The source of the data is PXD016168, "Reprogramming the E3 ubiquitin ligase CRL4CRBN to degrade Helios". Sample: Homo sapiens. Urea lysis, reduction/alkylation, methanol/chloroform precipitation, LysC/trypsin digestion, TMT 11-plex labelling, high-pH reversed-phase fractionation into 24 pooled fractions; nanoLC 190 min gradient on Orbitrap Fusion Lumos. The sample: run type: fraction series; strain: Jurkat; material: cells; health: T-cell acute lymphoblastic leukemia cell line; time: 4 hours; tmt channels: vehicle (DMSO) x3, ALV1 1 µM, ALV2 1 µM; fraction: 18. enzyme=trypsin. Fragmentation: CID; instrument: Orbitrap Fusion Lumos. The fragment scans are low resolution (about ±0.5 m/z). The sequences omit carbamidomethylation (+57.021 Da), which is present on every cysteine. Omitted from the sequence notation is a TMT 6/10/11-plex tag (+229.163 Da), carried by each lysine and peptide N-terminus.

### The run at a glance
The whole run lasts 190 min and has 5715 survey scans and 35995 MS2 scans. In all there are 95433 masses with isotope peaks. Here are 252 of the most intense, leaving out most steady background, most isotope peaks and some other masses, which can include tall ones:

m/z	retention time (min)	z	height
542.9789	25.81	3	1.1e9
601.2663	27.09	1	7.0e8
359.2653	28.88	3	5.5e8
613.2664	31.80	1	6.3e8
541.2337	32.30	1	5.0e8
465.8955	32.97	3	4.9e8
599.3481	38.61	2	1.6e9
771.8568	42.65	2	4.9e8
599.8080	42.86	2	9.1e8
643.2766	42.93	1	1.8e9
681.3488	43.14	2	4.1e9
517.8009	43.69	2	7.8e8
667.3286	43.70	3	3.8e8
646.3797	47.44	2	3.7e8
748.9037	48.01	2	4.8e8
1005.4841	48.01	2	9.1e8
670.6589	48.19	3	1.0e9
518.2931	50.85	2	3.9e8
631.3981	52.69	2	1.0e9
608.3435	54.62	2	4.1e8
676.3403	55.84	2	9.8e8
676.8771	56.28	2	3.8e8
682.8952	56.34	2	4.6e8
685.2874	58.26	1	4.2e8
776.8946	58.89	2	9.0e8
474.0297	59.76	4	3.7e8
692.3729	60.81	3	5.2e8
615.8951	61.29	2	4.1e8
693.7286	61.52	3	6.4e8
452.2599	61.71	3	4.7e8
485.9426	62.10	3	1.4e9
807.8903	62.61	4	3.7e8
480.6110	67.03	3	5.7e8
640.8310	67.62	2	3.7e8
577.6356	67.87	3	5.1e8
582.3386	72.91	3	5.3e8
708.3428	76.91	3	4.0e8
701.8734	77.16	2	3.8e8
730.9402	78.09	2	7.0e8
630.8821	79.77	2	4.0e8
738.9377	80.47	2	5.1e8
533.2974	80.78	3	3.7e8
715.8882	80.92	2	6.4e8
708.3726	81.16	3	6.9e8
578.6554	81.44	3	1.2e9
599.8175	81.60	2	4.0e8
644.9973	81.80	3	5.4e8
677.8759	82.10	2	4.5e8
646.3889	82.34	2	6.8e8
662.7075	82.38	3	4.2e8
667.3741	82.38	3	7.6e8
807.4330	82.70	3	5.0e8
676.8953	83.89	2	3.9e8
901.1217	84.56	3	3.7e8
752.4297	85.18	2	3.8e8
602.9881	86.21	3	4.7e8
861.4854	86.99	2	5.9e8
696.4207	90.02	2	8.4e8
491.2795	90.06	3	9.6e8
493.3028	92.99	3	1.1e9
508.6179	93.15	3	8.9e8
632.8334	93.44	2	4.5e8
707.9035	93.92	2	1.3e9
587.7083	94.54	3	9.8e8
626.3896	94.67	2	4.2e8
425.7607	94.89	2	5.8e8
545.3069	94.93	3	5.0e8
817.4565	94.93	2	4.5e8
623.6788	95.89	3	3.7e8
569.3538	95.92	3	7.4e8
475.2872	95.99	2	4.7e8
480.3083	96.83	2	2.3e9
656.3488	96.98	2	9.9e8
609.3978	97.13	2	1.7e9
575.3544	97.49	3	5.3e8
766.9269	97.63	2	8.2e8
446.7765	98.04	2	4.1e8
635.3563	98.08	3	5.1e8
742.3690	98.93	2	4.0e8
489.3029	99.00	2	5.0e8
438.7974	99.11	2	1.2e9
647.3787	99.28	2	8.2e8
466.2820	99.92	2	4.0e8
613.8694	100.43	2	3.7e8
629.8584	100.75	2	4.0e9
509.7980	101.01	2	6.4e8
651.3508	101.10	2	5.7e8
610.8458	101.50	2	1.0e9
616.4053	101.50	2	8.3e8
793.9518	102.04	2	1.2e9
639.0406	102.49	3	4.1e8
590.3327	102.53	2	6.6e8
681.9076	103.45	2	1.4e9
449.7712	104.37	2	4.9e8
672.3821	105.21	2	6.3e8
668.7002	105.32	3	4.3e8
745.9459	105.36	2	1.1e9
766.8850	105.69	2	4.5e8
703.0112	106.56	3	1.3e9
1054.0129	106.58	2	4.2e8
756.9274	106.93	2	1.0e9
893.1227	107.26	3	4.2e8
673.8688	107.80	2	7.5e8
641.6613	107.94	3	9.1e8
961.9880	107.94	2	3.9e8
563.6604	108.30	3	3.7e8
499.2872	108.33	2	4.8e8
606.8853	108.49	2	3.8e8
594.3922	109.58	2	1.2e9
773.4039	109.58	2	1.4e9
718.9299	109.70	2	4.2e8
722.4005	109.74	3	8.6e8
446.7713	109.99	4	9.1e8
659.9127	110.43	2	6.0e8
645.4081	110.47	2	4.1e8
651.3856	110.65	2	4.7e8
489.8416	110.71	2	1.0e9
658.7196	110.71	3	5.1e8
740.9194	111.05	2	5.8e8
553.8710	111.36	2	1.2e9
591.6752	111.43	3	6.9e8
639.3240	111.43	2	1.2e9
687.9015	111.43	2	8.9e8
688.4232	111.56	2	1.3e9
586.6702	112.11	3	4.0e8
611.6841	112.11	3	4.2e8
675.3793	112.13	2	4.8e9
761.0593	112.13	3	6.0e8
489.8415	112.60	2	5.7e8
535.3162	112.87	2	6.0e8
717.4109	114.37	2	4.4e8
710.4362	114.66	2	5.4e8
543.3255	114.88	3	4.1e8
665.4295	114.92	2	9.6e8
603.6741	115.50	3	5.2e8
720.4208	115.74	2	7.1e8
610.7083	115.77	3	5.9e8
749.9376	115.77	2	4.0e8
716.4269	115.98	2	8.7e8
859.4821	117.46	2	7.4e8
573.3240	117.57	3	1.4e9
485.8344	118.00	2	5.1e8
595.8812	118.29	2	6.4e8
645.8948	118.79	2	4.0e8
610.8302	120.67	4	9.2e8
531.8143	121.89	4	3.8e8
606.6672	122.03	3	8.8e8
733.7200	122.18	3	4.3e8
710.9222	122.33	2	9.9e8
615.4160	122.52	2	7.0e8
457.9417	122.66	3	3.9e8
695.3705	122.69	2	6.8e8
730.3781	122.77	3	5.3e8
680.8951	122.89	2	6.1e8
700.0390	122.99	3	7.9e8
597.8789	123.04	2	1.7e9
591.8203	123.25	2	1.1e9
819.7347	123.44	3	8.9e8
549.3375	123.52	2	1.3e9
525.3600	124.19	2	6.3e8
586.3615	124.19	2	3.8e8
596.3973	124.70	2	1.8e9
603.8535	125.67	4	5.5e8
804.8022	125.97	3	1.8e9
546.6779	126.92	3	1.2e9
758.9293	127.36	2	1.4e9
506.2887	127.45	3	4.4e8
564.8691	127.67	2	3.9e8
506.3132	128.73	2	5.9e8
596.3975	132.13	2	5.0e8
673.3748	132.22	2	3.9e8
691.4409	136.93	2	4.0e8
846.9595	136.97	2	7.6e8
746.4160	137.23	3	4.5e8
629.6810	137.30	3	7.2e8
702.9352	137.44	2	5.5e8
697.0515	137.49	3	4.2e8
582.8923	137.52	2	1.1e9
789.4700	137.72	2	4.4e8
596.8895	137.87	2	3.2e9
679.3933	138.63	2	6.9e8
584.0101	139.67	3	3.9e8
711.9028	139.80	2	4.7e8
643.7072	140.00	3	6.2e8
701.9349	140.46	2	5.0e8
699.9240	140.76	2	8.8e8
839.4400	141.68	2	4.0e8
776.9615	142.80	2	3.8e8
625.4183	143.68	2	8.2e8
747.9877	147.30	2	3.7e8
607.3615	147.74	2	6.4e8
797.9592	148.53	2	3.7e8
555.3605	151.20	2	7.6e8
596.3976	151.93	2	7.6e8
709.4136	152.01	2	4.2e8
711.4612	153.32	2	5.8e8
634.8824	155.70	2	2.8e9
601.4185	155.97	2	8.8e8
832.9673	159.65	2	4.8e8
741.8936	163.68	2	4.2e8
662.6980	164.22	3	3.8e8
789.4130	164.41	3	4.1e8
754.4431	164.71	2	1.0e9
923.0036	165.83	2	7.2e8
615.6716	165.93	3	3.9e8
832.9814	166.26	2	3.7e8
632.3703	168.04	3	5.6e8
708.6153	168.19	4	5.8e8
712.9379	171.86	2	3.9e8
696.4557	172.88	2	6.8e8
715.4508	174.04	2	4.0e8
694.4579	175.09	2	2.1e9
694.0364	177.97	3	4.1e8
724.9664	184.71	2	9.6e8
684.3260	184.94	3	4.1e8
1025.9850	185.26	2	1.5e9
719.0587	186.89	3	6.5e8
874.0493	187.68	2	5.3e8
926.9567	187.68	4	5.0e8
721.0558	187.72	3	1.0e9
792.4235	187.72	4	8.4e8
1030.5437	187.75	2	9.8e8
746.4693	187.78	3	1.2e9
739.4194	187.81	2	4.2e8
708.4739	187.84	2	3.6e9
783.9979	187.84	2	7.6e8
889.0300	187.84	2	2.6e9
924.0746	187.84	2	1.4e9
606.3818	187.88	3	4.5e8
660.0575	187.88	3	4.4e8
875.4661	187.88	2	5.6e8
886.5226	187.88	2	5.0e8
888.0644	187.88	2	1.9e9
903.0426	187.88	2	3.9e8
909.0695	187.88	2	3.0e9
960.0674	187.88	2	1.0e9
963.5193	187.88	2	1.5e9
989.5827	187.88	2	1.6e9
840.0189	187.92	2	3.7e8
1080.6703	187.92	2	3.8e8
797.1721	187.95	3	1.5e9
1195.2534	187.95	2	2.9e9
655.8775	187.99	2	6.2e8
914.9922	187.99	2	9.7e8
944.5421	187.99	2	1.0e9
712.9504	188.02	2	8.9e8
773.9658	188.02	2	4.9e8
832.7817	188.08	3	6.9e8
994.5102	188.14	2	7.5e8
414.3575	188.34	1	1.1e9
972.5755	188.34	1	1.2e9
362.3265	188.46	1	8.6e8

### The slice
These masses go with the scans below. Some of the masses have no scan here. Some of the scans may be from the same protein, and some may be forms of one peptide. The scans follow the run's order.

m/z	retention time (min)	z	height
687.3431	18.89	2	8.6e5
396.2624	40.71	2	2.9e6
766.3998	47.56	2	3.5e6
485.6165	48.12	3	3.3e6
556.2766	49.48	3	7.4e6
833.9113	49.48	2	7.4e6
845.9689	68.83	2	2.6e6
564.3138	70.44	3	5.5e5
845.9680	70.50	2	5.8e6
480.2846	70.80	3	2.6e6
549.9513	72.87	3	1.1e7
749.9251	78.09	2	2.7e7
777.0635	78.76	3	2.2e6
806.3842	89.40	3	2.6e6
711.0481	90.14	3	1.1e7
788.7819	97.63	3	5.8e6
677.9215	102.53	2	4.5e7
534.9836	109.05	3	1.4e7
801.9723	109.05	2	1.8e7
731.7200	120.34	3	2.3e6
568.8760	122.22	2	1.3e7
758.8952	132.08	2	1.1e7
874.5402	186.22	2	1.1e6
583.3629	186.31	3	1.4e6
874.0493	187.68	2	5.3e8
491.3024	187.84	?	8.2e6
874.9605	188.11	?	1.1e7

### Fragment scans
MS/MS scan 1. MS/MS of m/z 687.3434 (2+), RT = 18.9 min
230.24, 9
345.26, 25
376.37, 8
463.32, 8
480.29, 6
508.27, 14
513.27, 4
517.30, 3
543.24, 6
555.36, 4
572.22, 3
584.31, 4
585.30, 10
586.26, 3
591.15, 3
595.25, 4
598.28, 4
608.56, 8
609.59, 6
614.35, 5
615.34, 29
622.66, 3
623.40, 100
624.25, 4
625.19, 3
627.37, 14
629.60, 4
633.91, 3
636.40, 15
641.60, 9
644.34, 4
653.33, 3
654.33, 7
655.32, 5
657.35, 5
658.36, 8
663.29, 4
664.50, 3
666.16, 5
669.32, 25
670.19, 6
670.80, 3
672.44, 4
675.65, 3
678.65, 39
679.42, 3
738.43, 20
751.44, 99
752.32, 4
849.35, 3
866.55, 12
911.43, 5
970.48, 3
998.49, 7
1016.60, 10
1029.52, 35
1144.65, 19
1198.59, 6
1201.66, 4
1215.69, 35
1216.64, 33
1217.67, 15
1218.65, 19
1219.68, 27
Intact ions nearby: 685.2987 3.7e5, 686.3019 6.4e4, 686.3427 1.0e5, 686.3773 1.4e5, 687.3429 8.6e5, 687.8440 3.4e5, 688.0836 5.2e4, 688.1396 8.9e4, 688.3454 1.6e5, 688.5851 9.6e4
Candidates, best first:
1. DYQDCSK [very strong]
From: Kanadaptin (SLC4A1AP, Q9BWU0)
Fragment ions: 345.26 is b1 | 376.37 is y1 | 463.32 is y2 | 480.29 is a2 | 508.27 is b2 | 623.40 is y3 | 624.25 is y3 isotope | 636.40 is b3 | 678.65 is p-H2O²⁺ | 738.43 is y4 | 751.44 is b4 | 752.32 is b4 isotope | 866.55 is y5 | 911.43 is b5 | 970.48 is a6 | 998.49 is b6 | 1029.52 is y6

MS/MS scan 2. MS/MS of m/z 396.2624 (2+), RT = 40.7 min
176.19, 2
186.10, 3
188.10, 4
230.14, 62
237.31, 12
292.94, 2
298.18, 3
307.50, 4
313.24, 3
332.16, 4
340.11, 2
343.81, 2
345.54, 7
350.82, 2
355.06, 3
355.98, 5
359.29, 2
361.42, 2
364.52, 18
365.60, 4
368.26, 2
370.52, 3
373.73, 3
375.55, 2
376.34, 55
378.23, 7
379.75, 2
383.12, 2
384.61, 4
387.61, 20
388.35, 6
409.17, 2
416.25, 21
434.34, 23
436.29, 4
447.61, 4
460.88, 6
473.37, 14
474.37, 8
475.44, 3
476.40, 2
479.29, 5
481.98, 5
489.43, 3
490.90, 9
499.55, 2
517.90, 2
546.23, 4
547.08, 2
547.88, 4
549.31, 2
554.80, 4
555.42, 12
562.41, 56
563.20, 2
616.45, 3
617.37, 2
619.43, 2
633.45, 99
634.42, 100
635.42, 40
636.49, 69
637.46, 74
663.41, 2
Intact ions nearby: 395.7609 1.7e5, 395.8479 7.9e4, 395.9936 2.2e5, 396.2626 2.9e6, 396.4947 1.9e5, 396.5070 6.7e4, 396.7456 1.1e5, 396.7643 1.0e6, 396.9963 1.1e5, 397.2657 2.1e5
Candidates, best first: not identified

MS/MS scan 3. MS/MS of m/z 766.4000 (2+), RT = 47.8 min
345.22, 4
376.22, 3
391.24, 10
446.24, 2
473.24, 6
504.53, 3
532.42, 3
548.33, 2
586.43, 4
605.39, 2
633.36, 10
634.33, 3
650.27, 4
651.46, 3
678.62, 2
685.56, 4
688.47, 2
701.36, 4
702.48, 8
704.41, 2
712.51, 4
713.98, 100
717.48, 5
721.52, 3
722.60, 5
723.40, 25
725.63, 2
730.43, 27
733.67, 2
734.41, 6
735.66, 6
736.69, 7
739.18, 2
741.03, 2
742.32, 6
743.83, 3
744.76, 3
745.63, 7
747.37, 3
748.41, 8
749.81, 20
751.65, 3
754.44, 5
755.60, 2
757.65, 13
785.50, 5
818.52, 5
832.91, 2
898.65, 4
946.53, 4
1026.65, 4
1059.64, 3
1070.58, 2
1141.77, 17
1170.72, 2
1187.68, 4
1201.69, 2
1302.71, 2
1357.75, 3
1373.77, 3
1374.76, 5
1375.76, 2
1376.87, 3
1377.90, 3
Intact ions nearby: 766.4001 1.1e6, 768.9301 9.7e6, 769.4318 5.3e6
Candidates, best first:
1. DQLQALQDSER [very strong]
From: E3 ubiquitin-protein ligase TRIM62 (TRIM62, Q9BVG3)
Fragment ions: 345.22 is b1 | 391.24 is y3 | 473.24 is b2 | 586.43 is b3 | 730.43 is y6-NH3 | 747.37 is y6 | 757.65 is p-H2O²⁺ | 785.50 is b5 | 818.52 is y7 | 898.65 is b6 | 946.53 is y8 | 1026.65 is b7 | 1059.64 is y9 | 1141.77 is b8 | 1187.68 is y10 | 1357.75 is b10

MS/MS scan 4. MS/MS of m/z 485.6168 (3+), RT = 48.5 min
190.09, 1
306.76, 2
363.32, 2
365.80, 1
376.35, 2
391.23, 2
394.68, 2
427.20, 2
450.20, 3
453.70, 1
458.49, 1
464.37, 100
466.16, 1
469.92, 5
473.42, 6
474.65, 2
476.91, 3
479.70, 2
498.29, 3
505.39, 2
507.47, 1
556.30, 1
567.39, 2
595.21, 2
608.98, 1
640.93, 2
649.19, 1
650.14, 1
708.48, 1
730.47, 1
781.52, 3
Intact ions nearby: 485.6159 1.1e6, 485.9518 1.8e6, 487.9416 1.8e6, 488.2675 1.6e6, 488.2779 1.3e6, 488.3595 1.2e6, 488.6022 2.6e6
Candidates, best first:
1. RPELPPTLM(+15.99)R [strong]
From: Kanadaptin (SLC4A1AP, Q9BWU0)
Fragment ions: 306.76 is b3²⁺ | 363.32 is b4²⁺ | 479.70 is p-H2O³⁺ | 567.39 is b8²⁺ | 640.93 is b9²⁺

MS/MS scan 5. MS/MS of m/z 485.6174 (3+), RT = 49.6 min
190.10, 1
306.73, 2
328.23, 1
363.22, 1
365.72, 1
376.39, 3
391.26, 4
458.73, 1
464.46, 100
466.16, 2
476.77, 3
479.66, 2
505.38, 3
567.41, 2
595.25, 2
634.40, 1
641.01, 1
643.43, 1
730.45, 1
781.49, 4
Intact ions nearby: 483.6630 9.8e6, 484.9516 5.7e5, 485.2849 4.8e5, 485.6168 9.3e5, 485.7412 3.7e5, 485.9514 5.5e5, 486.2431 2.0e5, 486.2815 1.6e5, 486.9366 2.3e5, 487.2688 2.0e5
Candidates, best first:
1. RPELPPTLM(+15.99)R [strong]
From: Kanadaptin (SLC4A1AP, Q9BWU0)
Fragment ions: 306.73 is b3²⁺ | 466.16 is b2-NH3 | 567.41 is b8²⁺ | 730.45 is y6

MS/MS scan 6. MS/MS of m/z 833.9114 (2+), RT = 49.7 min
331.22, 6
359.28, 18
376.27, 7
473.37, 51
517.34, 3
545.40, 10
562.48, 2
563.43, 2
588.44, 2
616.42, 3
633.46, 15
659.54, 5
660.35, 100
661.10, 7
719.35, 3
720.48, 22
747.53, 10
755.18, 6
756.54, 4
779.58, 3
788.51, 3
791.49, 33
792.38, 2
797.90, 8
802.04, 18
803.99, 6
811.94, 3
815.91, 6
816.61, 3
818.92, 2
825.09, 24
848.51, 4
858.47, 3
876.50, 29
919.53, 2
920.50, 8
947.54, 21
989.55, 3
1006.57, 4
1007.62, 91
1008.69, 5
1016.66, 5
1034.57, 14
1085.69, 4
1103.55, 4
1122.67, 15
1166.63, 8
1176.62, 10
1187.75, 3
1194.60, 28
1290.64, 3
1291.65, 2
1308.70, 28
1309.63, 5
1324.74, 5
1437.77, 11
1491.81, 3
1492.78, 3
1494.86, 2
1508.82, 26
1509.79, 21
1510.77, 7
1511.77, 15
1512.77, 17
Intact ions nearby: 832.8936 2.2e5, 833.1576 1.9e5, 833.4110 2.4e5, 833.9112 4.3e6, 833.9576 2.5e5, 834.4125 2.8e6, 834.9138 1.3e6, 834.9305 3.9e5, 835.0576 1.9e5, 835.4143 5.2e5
Candidates, best first:
1. EWDSEASCPK [very strong]
From: Cell death regulator Aven (AVEN, Q9NQS1)
Fragment ions: 331.22 is a1 | 359.28 is b1 | 376.27 is y1 | 473.37 is y2 | 517.34 is a2 | 545.40 is b2 | 616.42 is y3-NH3 | 633.46 is y3 | 660.35 is b3 | 720.48 is y4 | 747.53 is b4 | 791.49 is y5 | 792.38 is y5 isotope | 825.09 is p-H2O²⁺ | 848.51 is a5 | 858.47 is b5-H2O | 876.50 is b5 | 919.53 is a6 | 920.50 is y6 | 947.54 is b6 | 989.55 is y7-H2O | 1006.57 is a7 | 1007.62 is y7 | 1008.69 is y7 isotope | 1016.66 is b7-H2O | 1034.57 is b7 | 1122.67 is y8 | 1166.63 is a8 | 1176.62 is b8-H2O | 1194.60 is b8 | 1290.64 is y9-H2O | 1308.70 is y9 | 1309.63 is y9 isotope

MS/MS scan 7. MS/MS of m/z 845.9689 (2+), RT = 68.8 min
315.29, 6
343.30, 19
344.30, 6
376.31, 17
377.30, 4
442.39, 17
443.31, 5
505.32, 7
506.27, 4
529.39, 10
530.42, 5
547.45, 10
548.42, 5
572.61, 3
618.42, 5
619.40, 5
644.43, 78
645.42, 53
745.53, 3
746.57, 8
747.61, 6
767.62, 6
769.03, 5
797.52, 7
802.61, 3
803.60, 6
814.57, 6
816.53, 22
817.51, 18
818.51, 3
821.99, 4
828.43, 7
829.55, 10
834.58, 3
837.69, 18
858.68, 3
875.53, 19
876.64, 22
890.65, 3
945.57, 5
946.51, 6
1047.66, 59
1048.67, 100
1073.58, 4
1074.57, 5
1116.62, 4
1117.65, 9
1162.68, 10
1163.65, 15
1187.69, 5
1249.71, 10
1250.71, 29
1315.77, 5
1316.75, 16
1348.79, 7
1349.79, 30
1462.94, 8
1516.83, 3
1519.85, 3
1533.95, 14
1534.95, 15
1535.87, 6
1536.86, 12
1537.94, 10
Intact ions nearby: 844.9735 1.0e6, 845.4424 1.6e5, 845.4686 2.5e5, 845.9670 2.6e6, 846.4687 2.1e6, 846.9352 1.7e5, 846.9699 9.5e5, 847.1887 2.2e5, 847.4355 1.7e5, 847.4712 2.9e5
Candidates, best first:
1. IVSN(+0.98)GDEQLEK [very strong]
From: Rab GTPase-activating protein 1-like (RABGAP1L, Q5R372)
Fragment ions: 315.29 is a1 | 343.30 is b1 | 376.31 is y1 | 377.30 is y1 isotope | 442.39 is b2 | 443.31 is b2 isotope | 505.32 is y2 | 529.39 is b3 | 618.42 is y3 | 644.43 is b4 | 746.57 is y4 | 816.53 is b6 | 875.53 is y5 | 945.57 is b7 | 1047.66 is y7 | 1073.58 is b8 | 1162.68 is y8 | 1249.71 is y9 | 1315.77 is b10 | 1348.79 is y10

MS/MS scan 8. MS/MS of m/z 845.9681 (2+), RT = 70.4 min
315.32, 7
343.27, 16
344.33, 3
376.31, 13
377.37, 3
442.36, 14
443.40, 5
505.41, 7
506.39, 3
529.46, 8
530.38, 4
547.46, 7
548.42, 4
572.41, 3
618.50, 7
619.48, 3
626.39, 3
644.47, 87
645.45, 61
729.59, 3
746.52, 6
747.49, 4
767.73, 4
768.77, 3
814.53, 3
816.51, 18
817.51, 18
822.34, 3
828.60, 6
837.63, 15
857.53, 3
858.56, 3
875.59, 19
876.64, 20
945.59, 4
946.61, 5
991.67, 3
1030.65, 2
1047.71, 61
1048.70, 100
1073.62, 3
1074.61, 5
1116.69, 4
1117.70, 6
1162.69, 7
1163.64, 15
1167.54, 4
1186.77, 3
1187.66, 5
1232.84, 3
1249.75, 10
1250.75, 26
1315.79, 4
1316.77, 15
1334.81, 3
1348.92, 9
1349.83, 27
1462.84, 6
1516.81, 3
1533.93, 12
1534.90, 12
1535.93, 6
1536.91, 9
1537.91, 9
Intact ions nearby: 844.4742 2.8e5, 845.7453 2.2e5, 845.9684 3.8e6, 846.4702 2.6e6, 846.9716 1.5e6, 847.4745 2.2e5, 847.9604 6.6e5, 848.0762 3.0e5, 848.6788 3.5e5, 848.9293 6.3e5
The same precursor as scan 7, but 2 min later. Shared peaks include that scan's y2, y3, y4, y5, y7, y8, y9 and y10.
Candidates, best first:
1. IVSN(+0.98)GDEQLEK [very strong]
From: Rab GTPase-activating protein 1-like (RABGAP1L, Q5R372)
Fragment ions: 315.32 is a1 | 343.27 is b1 | 376.31 is y1 | 377.37 is y1 isotope | 442.36 is b2 | 443.40 is b2 isotope | 505.41 is y2 | 506.39 is y2 isotope | 529.46 is b3 | 618.50 is y3 | 619.48 is y3 isotope | 626.39 is b4-H2O | 644.47 is b4 | 729.59 is y4-NH3 | 746.52 is y4 | 816.51 is b6 | 857.53 is y5-H2O | 875.59 is y5 | 945.59 is b7 | 1030.65 is y7-NH3 | 1047.71 is y7 | 1073.62 is b8 | 1162.69 is y8 | 1186.77 is b9 | 1249.75 is y9 | 1315.79 is b10 | 1348.92 is y10

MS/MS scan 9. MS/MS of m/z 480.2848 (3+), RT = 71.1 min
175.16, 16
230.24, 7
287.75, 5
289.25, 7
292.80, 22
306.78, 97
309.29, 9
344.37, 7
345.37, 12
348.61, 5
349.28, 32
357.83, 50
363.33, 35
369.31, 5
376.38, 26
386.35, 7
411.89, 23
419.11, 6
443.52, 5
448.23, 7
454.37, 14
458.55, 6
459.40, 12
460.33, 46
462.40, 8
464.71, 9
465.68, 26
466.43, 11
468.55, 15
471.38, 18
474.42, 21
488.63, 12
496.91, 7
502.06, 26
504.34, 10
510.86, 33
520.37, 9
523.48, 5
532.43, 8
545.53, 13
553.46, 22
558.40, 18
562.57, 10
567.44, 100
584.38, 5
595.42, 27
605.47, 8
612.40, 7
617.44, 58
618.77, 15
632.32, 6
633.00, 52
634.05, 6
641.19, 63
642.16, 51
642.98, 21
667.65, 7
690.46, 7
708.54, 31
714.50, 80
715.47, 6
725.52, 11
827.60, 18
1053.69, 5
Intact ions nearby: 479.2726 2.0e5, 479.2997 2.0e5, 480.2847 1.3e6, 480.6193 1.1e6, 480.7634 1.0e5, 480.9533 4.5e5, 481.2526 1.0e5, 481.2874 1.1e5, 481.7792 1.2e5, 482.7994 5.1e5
Compared with scan 4, the neutral mass is about 16.00 Da lighter. The peaks in common include that scan's b3²⁺, b4²⁺ and b8²⁺. Shifted by that mass, divided by the ion's charge: that scan's b9²⁺ to 633.00.
Candidates, best first:
1. RPELPPTLMR [very strong]
From: Kanadaptin (SLC4A1AP, Q9BWU0)
Fragment ions: 175.16 is y1 | 289.25 is y2-NH3 | 306.78 is b3²⁺ | 309.29 is y5²⁺ | 357.83 is y6²⁺ | 363.33 is b4²⁺ | 386.35 is b1 | 411.89 is b5²⁺ | 460.33 is b6²⁺ | 474.42 is p-H2O³⁺ | 502.06 is b7-H2O²⁺ | 510.86 is b7²⁺ | 520.37 is y4 | 558.40 is b8-H2O²⁺ | 567.44 is b8²⁺ | 584.38 is a3 | 595.42 is b3-NH3 | 612.40 is b3 | 617.44 is y5 | 633.00 is b9²⁺ | 708.54 is b4-NH3 | 714.50 is y6 | 715.47 is y6 isotope | 725.52 is b4 | 827.60 is y7 | 1053.69 is y9

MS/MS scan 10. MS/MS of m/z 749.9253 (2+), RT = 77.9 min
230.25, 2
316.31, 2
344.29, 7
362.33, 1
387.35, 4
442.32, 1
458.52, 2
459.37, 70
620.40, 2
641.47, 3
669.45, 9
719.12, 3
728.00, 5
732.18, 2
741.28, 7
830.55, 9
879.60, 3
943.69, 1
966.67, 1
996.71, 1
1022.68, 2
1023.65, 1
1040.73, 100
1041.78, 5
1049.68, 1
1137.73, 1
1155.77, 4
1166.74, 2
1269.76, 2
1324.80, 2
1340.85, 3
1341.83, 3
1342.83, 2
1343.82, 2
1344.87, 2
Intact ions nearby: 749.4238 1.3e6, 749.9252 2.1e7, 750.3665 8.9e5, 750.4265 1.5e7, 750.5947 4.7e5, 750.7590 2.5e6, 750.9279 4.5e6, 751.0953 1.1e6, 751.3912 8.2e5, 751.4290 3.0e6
Candidates, best first:
1. NDPLPISTVGTR [very strong]
From: Integrator complex subunit 13 (INTS13, Q9NVM9)
Fragment ions: 344.29 is b1 | 442.32 is b2-NH3 | 459.37 is b2 | 620.40 is y6 | 641.47 is a4 | 669.45 is b4 | 830.55 is y8 | 879.60 is b6 | 966.67 is b7 | 1022.68 is y10-H2O | 1040.73 is y10 | 1041.78 is y10 isotope | 1049.68 is b8-H2O | 1137.73 is y11-H2O | 1155.77 is y11 | 1166.74 is b9 | 1324.80 is b11

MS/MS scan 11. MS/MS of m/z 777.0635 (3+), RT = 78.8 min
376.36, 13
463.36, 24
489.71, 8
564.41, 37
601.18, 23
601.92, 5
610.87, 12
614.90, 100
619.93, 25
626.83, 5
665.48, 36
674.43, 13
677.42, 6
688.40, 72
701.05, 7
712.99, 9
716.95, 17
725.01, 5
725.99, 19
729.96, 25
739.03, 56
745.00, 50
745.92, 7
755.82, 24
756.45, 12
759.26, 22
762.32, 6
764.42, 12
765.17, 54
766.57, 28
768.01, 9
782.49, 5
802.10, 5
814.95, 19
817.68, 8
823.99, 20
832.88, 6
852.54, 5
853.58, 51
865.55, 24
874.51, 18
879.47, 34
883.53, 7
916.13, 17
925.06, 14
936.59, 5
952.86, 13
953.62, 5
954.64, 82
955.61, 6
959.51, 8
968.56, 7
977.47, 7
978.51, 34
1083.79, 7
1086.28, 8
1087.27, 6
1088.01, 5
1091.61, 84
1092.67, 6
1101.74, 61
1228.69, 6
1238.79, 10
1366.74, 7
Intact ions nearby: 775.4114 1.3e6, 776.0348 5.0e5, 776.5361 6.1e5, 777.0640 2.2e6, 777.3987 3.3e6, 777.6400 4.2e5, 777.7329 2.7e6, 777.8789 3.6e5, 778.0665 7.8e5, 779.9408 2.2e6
Candidates, best first:
1. ASCESDVLHFTSTTTSK [very strong]
From: Insulin-like growth factor 1 receptor (IGF1R, P08069)
Fragment ions: 376.36 is y1 | 463.36 is y2 | 564.41 is y3 | 610.87 is y9-H2O²⁺ | 614.90 is b9²⁺ | 619.93 is y9²⁺ | 665.48 is y4 | 677.42 is b4 | 688.40 is b10²⁺ | 716.95 is y11-H2O²⁺ | 725.99 is y11²⁺ | 729.96 is b11-H2O²⁺ | 739.03 is b11²⁺ | 764.42 is b5 | 766.57 is y5 | 782.49 is b12²⁺ | 823.99 is b13-H2O²⁺ | 832.88 is b13²⁺ | 853.58 is y6 | 874.51 is b14-H2O²⁺ | 879.47 is b6 | 883.53 is b14²⁺ | 925.06 is b15-H2O²⁺ | 936.59 is y7-H2O | 954.64 is y7 | 955.61 is y7 isotope | 968.56 is b16-H2O²⁺ | 977.47 is b16²⁺ | 978.51 is b7 | 1091.61 is b8 | 1092.67 is b8 isotope | 1101.74 is y8 | 1228.69 is b9 | 1238.79 is y9

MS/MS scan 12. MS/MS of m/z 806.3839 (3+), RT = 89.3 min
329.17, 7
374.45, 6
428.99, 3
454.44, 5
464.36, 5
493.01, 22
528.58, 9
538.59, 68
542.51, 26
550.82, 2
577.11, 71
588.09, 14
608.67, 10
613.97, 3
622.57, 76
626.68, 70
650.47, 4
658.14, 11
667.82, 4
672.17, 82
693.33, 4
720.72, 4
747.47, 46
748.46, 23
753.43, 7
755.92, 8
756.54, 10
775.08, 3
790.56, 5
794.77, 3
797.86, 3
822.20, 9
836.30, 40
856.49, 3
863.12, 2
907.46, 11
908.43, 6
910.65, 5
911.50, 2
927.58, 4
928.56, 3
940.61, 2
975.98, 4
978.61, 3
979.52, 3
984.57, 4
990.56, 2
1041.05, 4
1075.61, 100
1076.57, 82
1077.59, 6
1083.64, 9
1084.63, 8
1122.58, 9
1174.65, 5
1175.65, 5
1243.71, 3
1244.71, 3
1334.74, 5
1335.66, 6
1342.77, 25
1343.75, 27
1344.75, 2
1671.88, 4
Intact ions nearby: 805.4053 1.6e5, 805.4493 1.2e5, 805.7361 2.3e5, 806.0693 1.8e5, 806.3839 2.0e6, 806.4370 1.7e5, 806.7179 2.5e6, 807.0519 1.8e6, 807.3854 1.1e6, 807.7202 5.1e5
Candidates, best first:
1. HYYYAGVCVPACPPNTYR [very strong]
From: Insulin-like growth factor 1 receptor (IGF1R, P08069)
Fragment ions: 374.45 is y6²⁺ | 428.99 is b4²⁺ | 454.44 is y7²⁺ | 464.36 is b5²⁺ | 493.01 is b6²⁺ | 538.59 is y9²⁺ | 542.51 is b7²⁺ | 588.09 is y10²⁺ | 622.57 is b8²⁺ | 650.47 is y5 | 667.82 is y11²⁺ | 672.17 is b9²⁺ | 693.33 is b3 | 720.72 is b10²⁺ | 747.47 is y6 | 748.46 is y6 isotope | 755.92 is b11²⁺ | 836.30 is b12²⁺ | 856.49 is b4 | 863.12 is y15²⁺ | 907.46 is y7 | 908.43 is y7 isotope | 927.58 is b5 | 928.56 is b5 isotope | 978.61 is y8 | 984.57 is b6 | 1075.61 is y9 | 1076.57 is y9 isotope | 1083.64 is b7 | 1174.65 is y10 | 1243.71 is b8 | 1334.74 is y11 | 1342.77 is b9

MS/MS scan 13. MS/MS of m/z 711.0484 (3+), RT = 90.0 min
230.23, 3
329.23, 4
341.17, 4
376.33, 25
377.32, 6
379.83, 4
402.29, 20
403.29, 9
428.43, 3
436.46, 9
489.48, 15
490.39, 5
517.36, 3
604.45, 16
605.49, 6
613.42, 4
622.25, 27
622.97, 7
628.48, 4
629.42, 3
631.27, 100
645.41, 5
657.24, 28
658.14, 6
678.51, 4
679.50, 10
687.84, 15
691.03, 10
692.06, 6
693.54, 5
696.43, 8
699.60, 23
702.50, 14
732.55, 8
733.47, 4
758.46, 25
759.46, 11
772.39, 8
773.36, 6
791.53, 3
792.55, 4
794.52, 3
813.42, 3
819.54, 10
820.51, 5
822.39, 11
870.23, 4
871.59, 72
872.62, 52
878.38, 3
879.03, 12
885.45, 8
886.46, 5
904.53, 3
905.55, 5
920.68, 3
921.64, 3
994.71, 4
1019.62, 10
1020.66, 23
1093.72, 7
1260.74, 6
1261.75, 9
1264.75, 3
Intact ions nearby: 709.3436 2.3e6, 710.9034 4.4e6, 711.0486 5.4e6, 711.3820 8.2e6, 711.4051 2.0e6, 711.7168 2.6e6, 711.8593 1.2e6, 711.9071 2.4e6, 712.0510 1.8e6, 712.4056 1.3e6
Candidates, best first:
1. EGDNILPDQTSQDLK [very strong]
From: Cell death regulator Aven (AVEN, Q9NQS1)
Fragment ions: 376.33 is y1 | 377.32 is y1 isotope | 436.46 is b6²⁺ | 489.48 is y2 | 490.39 is y2 isotope | 604.45 is y3 | 605.49 is y3 isotope | 631.27 is y9²⁺ | 645.41 is b4 | 657.24 is b10²⁺ | 678.51 is y10-H2O²⁺ | 687.84 is y10²⁺ | 732.55 is y4 | 733.47 is y4 isotope | 758.46 is b5 | 759.46 is b5 isotope | 819.54 is y5 | 820.51 is y5 isotope | 822.39 is b13²⁺ | 871.59 is b6 | 920.68 is y6 | 1260.74 is y9

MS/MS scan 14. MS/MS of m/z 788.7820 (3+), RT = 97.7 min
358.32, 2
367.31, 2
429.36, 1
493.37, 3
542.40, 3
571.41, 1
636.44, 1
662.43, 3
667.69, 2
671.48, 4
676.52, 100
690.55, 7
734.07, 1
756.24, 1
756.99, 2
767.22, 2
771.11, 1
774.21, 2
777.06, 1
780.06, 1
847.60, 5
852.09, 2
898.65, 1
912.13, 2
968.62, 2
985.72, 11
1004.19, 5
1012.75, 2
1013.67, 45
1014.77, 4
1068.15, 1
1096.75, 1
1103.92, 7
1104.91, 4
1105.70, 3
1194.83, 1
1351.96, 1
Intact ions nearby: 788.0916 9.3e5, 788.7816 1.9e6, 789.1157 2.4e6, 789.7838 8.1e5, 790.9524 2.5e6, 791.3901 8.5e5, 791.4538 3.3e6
Candidates, best first:
1. QALEGGIDPLRPPEANTK [very strong]
From: REST corepressor 2 (RCOR2, Q8IZ40)
Fragment ions: 429.36 is b2 | 493.37 is y7²⁺ | 542.40 is b3 | 662.43 is y4 | 667.69 is y10-H2O²⁺ | 671.48 is b4 | 676.52 is y10²⁺ | 690.55 is b11²⁺ | 847.60 is y14²⁺ | 852.09 is b14²⁺ | 912.13 is y15²⁺ | 985.72 is y7 | 1004.19 is y17²⁺ | 1013.67 is b8 | 1014.77 is b8 isotope | 1351.96 is y10

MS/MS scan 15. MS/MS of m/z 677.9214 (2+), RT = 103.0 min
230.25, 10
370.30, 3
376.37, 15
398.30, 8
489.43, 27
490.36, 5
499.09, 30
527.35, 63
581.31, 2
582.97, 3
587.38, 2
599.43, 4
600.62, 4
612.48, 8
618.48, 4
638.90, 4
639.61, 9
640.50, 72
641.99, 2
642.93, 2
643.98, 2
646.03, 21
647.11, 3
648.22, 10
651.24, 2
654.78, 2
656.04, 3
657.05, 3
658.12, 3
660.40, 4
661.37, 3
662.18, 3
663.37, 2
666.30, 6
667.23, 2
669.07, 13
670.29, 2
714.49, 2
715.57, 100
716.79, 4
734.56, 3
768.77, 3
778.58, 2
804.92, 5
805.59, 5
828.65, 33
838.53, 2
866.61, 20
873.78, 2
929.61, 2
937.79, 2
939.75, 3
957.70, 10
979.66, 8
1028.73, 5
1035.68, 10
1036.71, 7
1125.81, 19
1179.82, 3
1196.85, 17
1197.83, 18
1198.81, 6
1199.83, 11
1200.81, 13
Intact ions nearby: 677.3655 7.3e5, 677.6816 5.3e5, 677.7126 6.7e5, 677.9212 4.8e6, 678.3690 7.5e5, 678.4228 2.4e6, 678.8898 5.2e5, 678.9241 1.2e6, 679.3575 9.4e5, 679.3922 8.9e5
Candidates, best first:
1. PAEIPELK [very strong]
From: Kanadaptin (SLC4A1AP, Q9BWU0)
Fragment ions: 370.30 is a2 | 376.37 is y1 | 398.30 is b2 | 489.43 is y2 | 490.36 is y2 isotope | 527.35 is b3 | 612.48 is a4 | 618.48 is y3 | 640.50 is b4 | 669.07 is p-H2O²⁺ | 715.57 is y4 | 828.65 is y5 | 838.53 is a6 | 866.61 is b6 | 939.75 is y6-H2O | 957.70 is y6 | 979.66 is b7 | 1028.73 is y7

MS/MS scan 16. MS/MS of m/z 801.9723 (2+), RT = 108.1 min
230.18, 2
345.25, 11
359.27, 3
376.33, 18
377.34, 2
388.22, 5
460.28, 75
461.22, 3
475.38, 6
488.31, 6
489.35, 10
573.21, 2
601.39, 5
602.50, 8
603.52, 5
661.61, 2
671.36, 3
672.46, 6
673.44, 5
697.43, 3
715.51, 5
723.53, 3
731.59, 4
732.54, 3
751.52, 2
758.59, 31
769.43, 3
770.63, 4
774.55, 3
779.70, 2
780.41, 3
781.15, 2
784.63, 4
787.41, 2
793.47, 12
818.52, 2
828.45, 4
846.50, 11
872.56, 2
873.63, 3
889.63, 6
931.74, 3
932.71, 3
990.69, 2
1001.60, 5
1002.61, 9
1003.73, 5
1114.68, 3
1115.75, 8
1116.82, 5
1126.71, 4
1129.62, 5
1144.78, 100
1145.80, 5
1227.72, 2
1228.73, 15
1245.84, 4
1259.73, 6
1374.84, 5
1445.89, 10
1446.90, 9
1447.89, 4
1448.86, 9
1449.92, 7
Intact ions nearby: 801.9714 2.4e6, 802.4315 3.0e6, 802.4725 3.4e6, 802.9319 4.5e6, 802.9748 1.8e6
Candidates, best first:
1. EELAEAEIIK [very strong]
From: Integrator complex subunit 13 (INTS13, Q9NVM9)
Fragment ions: 376.33 is y1 | 377.34 is y1 isotope | 460.28 is a2 | 488.31 is b2 | 489.35 is y2 | 601.39 is b3 | 602.50 is y3 | 672.46 is b4 | 731.59 is y4 | 784.63 is y5-H2O | 872.56 is b6 | 931.74 is y6 | 1001.60 is b7 | 1002.61 is y7 | 1003.73 is y7 isotope | 1114.68 is b8 | 1115.75 is y8 | 1116.82 is y8 isotope

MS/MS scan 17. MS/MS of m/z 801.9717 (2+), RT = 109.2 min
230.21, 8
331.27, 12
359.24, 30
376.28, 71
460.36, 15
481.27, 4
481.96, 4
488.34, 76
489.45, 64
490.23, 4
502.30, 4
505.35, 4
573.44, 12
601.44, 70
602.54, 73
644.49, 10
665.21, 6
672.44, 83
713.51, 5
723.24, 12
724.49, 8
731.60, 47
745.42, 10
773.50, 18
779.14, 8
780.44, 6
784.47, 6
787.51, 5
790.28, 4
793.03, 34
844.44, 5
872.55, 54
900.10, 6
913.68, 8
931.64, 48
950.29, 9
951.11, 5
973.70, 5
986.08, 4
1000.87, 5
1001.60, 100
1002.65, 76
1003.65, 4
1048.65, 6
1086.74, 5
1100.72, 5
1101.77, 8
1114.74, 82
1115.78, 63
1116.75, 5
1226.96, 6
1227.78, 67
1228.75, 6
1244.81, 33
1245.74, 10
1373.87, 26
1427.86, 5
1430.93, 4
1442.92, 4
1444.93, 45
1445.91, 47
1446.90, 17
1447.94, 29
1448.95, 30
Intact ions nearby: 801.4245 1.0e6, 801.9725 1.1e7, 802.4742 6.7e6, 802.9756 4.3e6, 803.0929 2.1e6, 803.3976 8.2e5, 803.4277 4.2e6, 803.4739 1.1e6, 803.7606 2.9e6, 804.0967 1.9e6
Same precursor as scan 16. Shared peaks include scan 16's b8, y1, y2, y3, y4, y6, y7 and y8.
Candidates, best first:
1. EELAEAEIIK [very strong]
From: Integrator complex subunit 13 (INTS13, Q9NVM9)
Fragment ions: 331.27 is a1 | 359.24 is b1 | 376.28 is y1 | 460.36 is a2 | 488.34 is b2 | 489.45 is y2 | 573.44 is a3 | 601.44 is b3 | 602.54 is y3 | 644.49 is a4 | 672.44 is b4 | 713.51 is y4-H2O | 731.60 is y4 | 773.50 is a5 | 793.03 is p-H2O²⁺ | 872.55 is b6 | 913.68 is y6-H2O | 931.64 is y6 | 1001.60 is b7 | 1002.65 is y7 | 1003.65 is y7 isotope | 1086.74 is a8 | 1114.74 is b8 | 1115.78 is y8 | 1116.75 is y8 isotope | 1227.78 is b9 | 1228.75 is b9 isotope | 1244.81 is y9 | 1245.74 is y9 isotope

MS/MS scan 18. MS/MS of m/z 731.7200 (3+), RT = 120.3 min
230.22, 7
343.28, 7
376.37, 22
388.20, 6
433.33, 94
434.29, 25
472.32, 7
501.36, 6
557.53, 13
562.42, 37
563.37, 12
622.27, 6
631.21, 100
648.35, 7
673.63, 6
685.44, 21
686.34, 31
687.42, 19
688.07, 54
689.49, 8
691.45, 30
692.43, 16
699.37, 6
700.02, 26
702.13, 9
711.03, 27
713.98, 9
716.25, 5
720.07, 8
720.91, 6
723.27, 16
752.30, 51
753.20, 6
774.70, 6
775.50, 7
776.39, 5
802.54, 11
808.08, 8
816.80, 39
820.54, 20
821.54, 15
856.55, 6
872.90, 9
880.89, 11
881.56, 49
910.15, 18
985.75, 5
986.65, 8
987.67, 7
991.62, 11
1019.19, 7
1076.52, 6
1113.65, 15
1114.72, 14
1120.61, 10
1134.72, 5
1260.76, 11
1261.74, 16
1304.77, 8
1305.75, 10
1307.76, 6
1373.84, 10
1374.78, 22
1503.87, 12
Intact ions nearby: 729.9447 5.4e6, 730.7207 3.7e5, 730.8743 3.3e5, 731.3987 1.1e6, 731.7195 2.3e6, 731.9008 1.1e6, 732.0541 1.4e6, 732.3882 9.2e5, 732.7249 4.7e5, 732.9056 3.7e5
Candidates, best first:
1. LQDVGNEQFLEEEGK [very strong]
From: Threonine synthase-like 1 (THNSL1, Q8IYQ7)
Fragment ions: 343.28 is b1 | 376.37 is y1 | 433.33 is y2 | 434.29 is y2 isotope | 557.53 is b8²⁺ | 562.42 is y3 | 563.37 is y3 isotope | 631.21 is b9²⁺ | 685.44 is b4 | 691.45 is y4 | 692.43 is y4 isotope | 752.30 is b11²⁺ | 802.54 is y5-H2O | 816.80 is b12²⁺ | 820.54 is y5 | 856.55 is b6 | 880.89 is b13²⁺ | 985.75 is b7 | 1113.65 is b8 | 1260.76 is b9 | 1373.84 is b10

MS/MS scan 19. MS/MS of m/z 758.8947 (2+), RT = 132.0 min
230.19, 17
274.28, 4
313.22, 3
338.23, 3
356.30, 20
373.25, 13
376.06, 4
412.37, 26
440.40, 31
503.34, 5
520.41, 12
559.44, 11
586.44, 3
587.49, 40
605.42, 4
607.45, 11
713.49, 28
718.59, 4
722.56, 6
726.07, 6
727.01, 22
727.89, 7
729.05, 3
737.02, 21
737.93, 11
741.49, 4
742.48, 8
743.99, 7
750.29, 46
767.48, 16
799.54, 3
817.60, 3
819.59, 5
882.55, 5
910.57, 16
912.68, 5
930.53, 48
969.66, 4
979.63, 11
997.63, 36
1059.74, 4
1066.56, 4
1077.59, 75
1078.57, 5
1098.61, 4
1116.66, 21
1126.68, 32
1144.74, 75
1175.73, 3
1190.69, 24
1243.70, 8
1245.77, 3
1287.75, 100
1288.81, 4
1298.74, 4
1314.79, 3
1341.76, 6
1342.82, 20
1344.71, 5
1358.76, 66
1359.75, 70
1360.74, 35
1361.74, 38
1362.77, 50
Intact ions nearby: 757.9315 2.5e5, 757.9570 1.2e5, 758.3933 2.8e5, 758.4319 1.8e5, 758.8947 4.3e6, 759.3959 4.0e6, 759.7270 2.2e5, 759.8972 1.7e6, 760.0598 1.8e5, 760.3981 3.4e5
Candidates, best first:
1. PIFYCSFPTR [very strong]
From: E3 ubiquitin-protein ligase TRIM56 (TRIM56, Q9BRZ2)
Fragment ions: 356.30 is y3-NH3 | 373.25 is y3 | 412.37 is a2 | 440.40 is b2 | 503.34 is y4-NH3 | 520.41 is y4 | 559.44 is a3 | 587.49 is b3 | 607.45 is y5 | 722.56 is a4 | 750.29 is p-H2O²⁺ | 767.48 is y6 | 882.55 is a5 | 910.57 is b5 | 930.53 is y7 | 969.66 is a6 | 979.63 is b6-H2O | 997.63 is b6 | 1077.59 is y8 | 1078.57 is y8 isotope | 1116.66 is a7 | 1126.68 is b7-H2O | 1144.74 is b7 | 1190.69 is y9 | 1314.79 is a9 | 1342.82 is b9

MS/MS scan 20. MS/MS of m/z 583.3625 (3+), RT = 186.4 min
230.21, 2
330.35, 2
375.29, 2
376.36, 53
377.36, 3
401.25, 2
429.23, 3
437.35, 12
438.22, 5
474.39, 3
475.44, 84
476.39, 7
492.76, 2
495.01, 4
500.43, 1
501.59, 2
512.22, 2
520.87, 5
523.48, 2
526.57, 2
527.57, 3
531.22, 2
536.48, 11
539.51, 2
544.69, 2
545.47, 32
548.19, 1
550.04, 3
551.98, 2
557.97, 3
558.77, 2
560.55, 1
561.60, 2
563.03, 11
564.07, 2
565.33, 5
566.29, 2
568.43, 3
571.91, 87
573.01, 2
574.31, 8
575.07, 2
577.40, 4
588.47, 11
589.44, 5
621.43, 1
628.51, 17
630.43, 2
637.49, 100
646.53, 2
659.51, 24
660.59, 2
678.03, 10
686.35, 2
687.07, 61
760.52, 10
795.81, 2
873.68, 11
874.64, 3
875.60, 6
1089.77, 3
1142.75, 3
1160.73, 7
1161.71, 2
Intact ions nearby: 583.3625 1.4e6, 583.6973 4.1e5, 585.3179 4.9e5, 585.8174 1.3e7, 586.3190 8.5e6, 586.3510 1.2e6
Candidates, best first:
1. VFIGNLN(+0.98)TALVK [strong]
2. VFIGNLN(+0.98)TAIVK [very weak]
I/L variants: identical fragment masses.
From: RNA-binding protein Raly (RALY, Q9UKM9) (or a close relative)
Fragment ions (top candidate): 330.35 is y4²⁺ | 376.36 is y1 | 377.36 is y1 isotope | 437.35 is b6²⁺ | 475.44 is y2 | 476.39 is b2 | 536.48 is b8-H2O²⁺ | 545.47 is b8²⁺ | 588.47 is y3 | 628.51 is b4-H2O or b10-H2O²⁺ | 659.51 is y4 | 660.59 is y4 isotope | 678.03 is b11-H2O²⁺ | 687.07 is b11²⁺ | 760.52 is b5 or y5 | 873.68 is b6 | 874.64 is b6 isotope | 875.60 is y6 | 1089.77 is b8 | 1160.73 is b9 | 1161.71 is b9 isotope

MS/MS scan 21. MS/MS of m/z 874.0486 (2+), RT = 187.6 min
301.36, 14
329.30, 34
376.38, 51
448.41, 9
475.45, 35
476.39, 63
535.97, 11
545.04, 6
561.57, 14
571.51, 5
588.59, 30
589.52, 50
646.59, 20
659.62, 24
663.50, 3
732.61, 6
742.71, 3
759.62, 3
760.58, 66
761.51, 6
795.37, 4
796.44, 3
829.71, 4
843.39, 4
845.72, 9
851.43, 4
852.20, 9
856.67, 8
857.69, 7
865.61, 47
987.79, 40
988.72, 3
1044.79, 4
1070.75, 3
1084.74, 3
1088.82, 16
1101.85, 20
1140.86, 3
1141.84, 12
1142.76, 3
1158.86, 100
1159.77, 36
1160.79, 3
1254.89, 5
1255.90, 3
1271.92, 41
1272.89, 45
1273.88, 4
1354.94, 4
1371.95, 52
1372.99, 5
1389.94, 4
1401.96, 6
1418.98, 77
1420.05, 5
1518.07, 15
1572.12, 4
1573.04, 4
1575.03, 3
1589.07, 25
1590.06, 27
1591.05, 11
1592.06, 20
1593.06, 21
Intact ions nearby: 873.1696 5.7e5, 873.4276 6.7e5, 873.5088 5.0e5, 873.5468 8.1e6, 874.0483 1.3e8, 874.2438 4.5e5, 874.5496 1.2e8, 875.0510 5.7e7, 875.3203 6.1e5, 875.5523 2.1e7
Relative to scan 20, the neutral mass is about 0.98 Da lighter. Recurring here: scan 20's b2, y1, y2, y3 and y4.
Candidates, best first:
1. VFIGNLNTALVK [moderate]
2. VFIGNLNTAIVK [very weak]
I/L variants: identical fragment masses.
From: RNA-binding protein Raly (RALY, Q9UKM9) (or a close relative)
Fragment ions (top candidate): 301.36 is a1 | 329.30 is b1 | 376.38 is y1 | 448.41 is a2 | 475.45 is y2 | 476.39 is b2 | 561.57 is a3 | 588.59 is y3 | 589.52 is b3 | 646.59 is b4 | 659.62 is y4 | 732.61 is a5 | 760.58 is b5 or y5 | 845.72 is a6 | 987.79 is y7 | 988.72 is y7 isotope | 1070.75 is b8-H2O | 1084.74 is y8-NH3 | 1088.82 is b8 | 1101.85 is y8 | 1140.86 is y9-H2O | 1141.84 is y9-NH3 or b9-H2O | 1158.86 is y9 | 1271.92 is y10 | 1272.89 is b10 | 1273.88 is b10 isotope | 1354.94 is b11-NH3 | 1371.95 is b11 | 1372.99 is b11 isotope | 1401.96 is y11-NH3 | 1418.98 is y11 | 1420.05 is y11 isotope

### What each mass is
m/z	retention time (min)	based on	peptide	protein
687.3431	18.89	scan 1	DYQDCSK	SLC4A1AP
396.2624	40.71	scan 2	unknown	-
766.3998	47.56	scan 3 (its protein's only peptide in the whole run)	DQLQALQDSER	TRIM62 (rests on one peptide)
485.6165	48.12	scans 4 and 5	RPELPPTLM(+15.99)R	SLC4A1AP
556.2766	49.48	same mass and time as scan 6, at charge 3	EWDSEASCPK	AVEN
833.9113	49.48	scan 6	EWDSEASCPK	AVEN
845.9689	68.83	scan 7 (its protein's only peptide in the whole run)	IVSN(+0.98)GDEQLEK	RABGAP1L (rests on one peptide)
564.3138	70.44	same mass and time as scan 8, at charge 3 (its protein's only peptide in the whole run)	IVSN(+0.98)GDEQLEK	RABGAP1L (rests on one peptide)
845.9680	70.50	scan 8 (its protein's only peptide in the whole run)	IVSN(+0.98)GDEQLEK	RABGAP1L (rests on one peptide)
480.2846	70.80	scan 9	RPELPPTLMR	SLC4A1AP
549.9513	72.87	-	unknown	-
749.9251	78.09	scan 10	NDPLPISTVGTR	INTS13
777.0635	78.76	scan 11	ASCESDVLHFTSTTTSK	IGF1R
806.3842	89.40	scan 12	HYYYAGVCVPACPPNTYR	IGF1R
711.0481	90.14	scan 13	EGDNILPDQTSQDLK	AVEN
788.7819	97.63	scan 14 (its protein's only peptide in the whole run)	QALEGGIDPLRPPEANTK	RCOR2 (rests on one peptide)
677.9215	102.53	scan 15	PAEIPELK	SLC4A1AP
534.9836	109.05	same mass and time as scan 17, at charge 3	EELAEAEIIK	INTS13
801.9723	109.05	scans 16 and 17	EELAEAEIIK	INTS13
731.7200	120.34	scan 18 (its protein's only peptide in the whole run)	LQDVGNEQFLEEEGK	THNSL1 (rests on one peptide)
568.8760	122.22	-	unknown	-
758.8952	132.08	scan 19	PIFYCSFPTR	TRIM56
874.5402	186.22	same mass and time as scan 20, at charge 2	VFIGNLN(+0.98)TALVK	RALY (or a close relative)
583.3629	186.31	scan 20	VFIGNLN(+0.98)TALVK	RALY (or a close relative)
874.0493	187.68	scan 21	VFIGNLNTALVK (I or L uncertain)	RALY (or a close relative)
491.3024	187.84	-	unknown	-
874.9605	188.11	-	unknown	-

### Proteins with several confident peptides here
- Scans 1, 4, 5, 9 and 15: 3 peptides of Kanadaptin (SLC4A1AP, Q9BWU0). These scans cover residues 526-533, 577-586 and 665-671 of its 742 residues.
- Scans 6 and 13: 2 peptides of Cell death regulator Aven (AVEN, Q9NQS1). These scans cover residues 162-171 and 298-312 of its 362 residues.
- Scans 10, 16 and 17: 2 peptides of Integrator complex subunit 13 (INTS13, Q9NVM9). These scans cover residues 508-519 and 612-621 of its 706 residues.
- Scans 11 and 12: 2 peptides of Insulin-like growth factor 1 receptor (IGF1R, P08069). These scans cover residues 253-270 and 486-502 of its 1367 residues.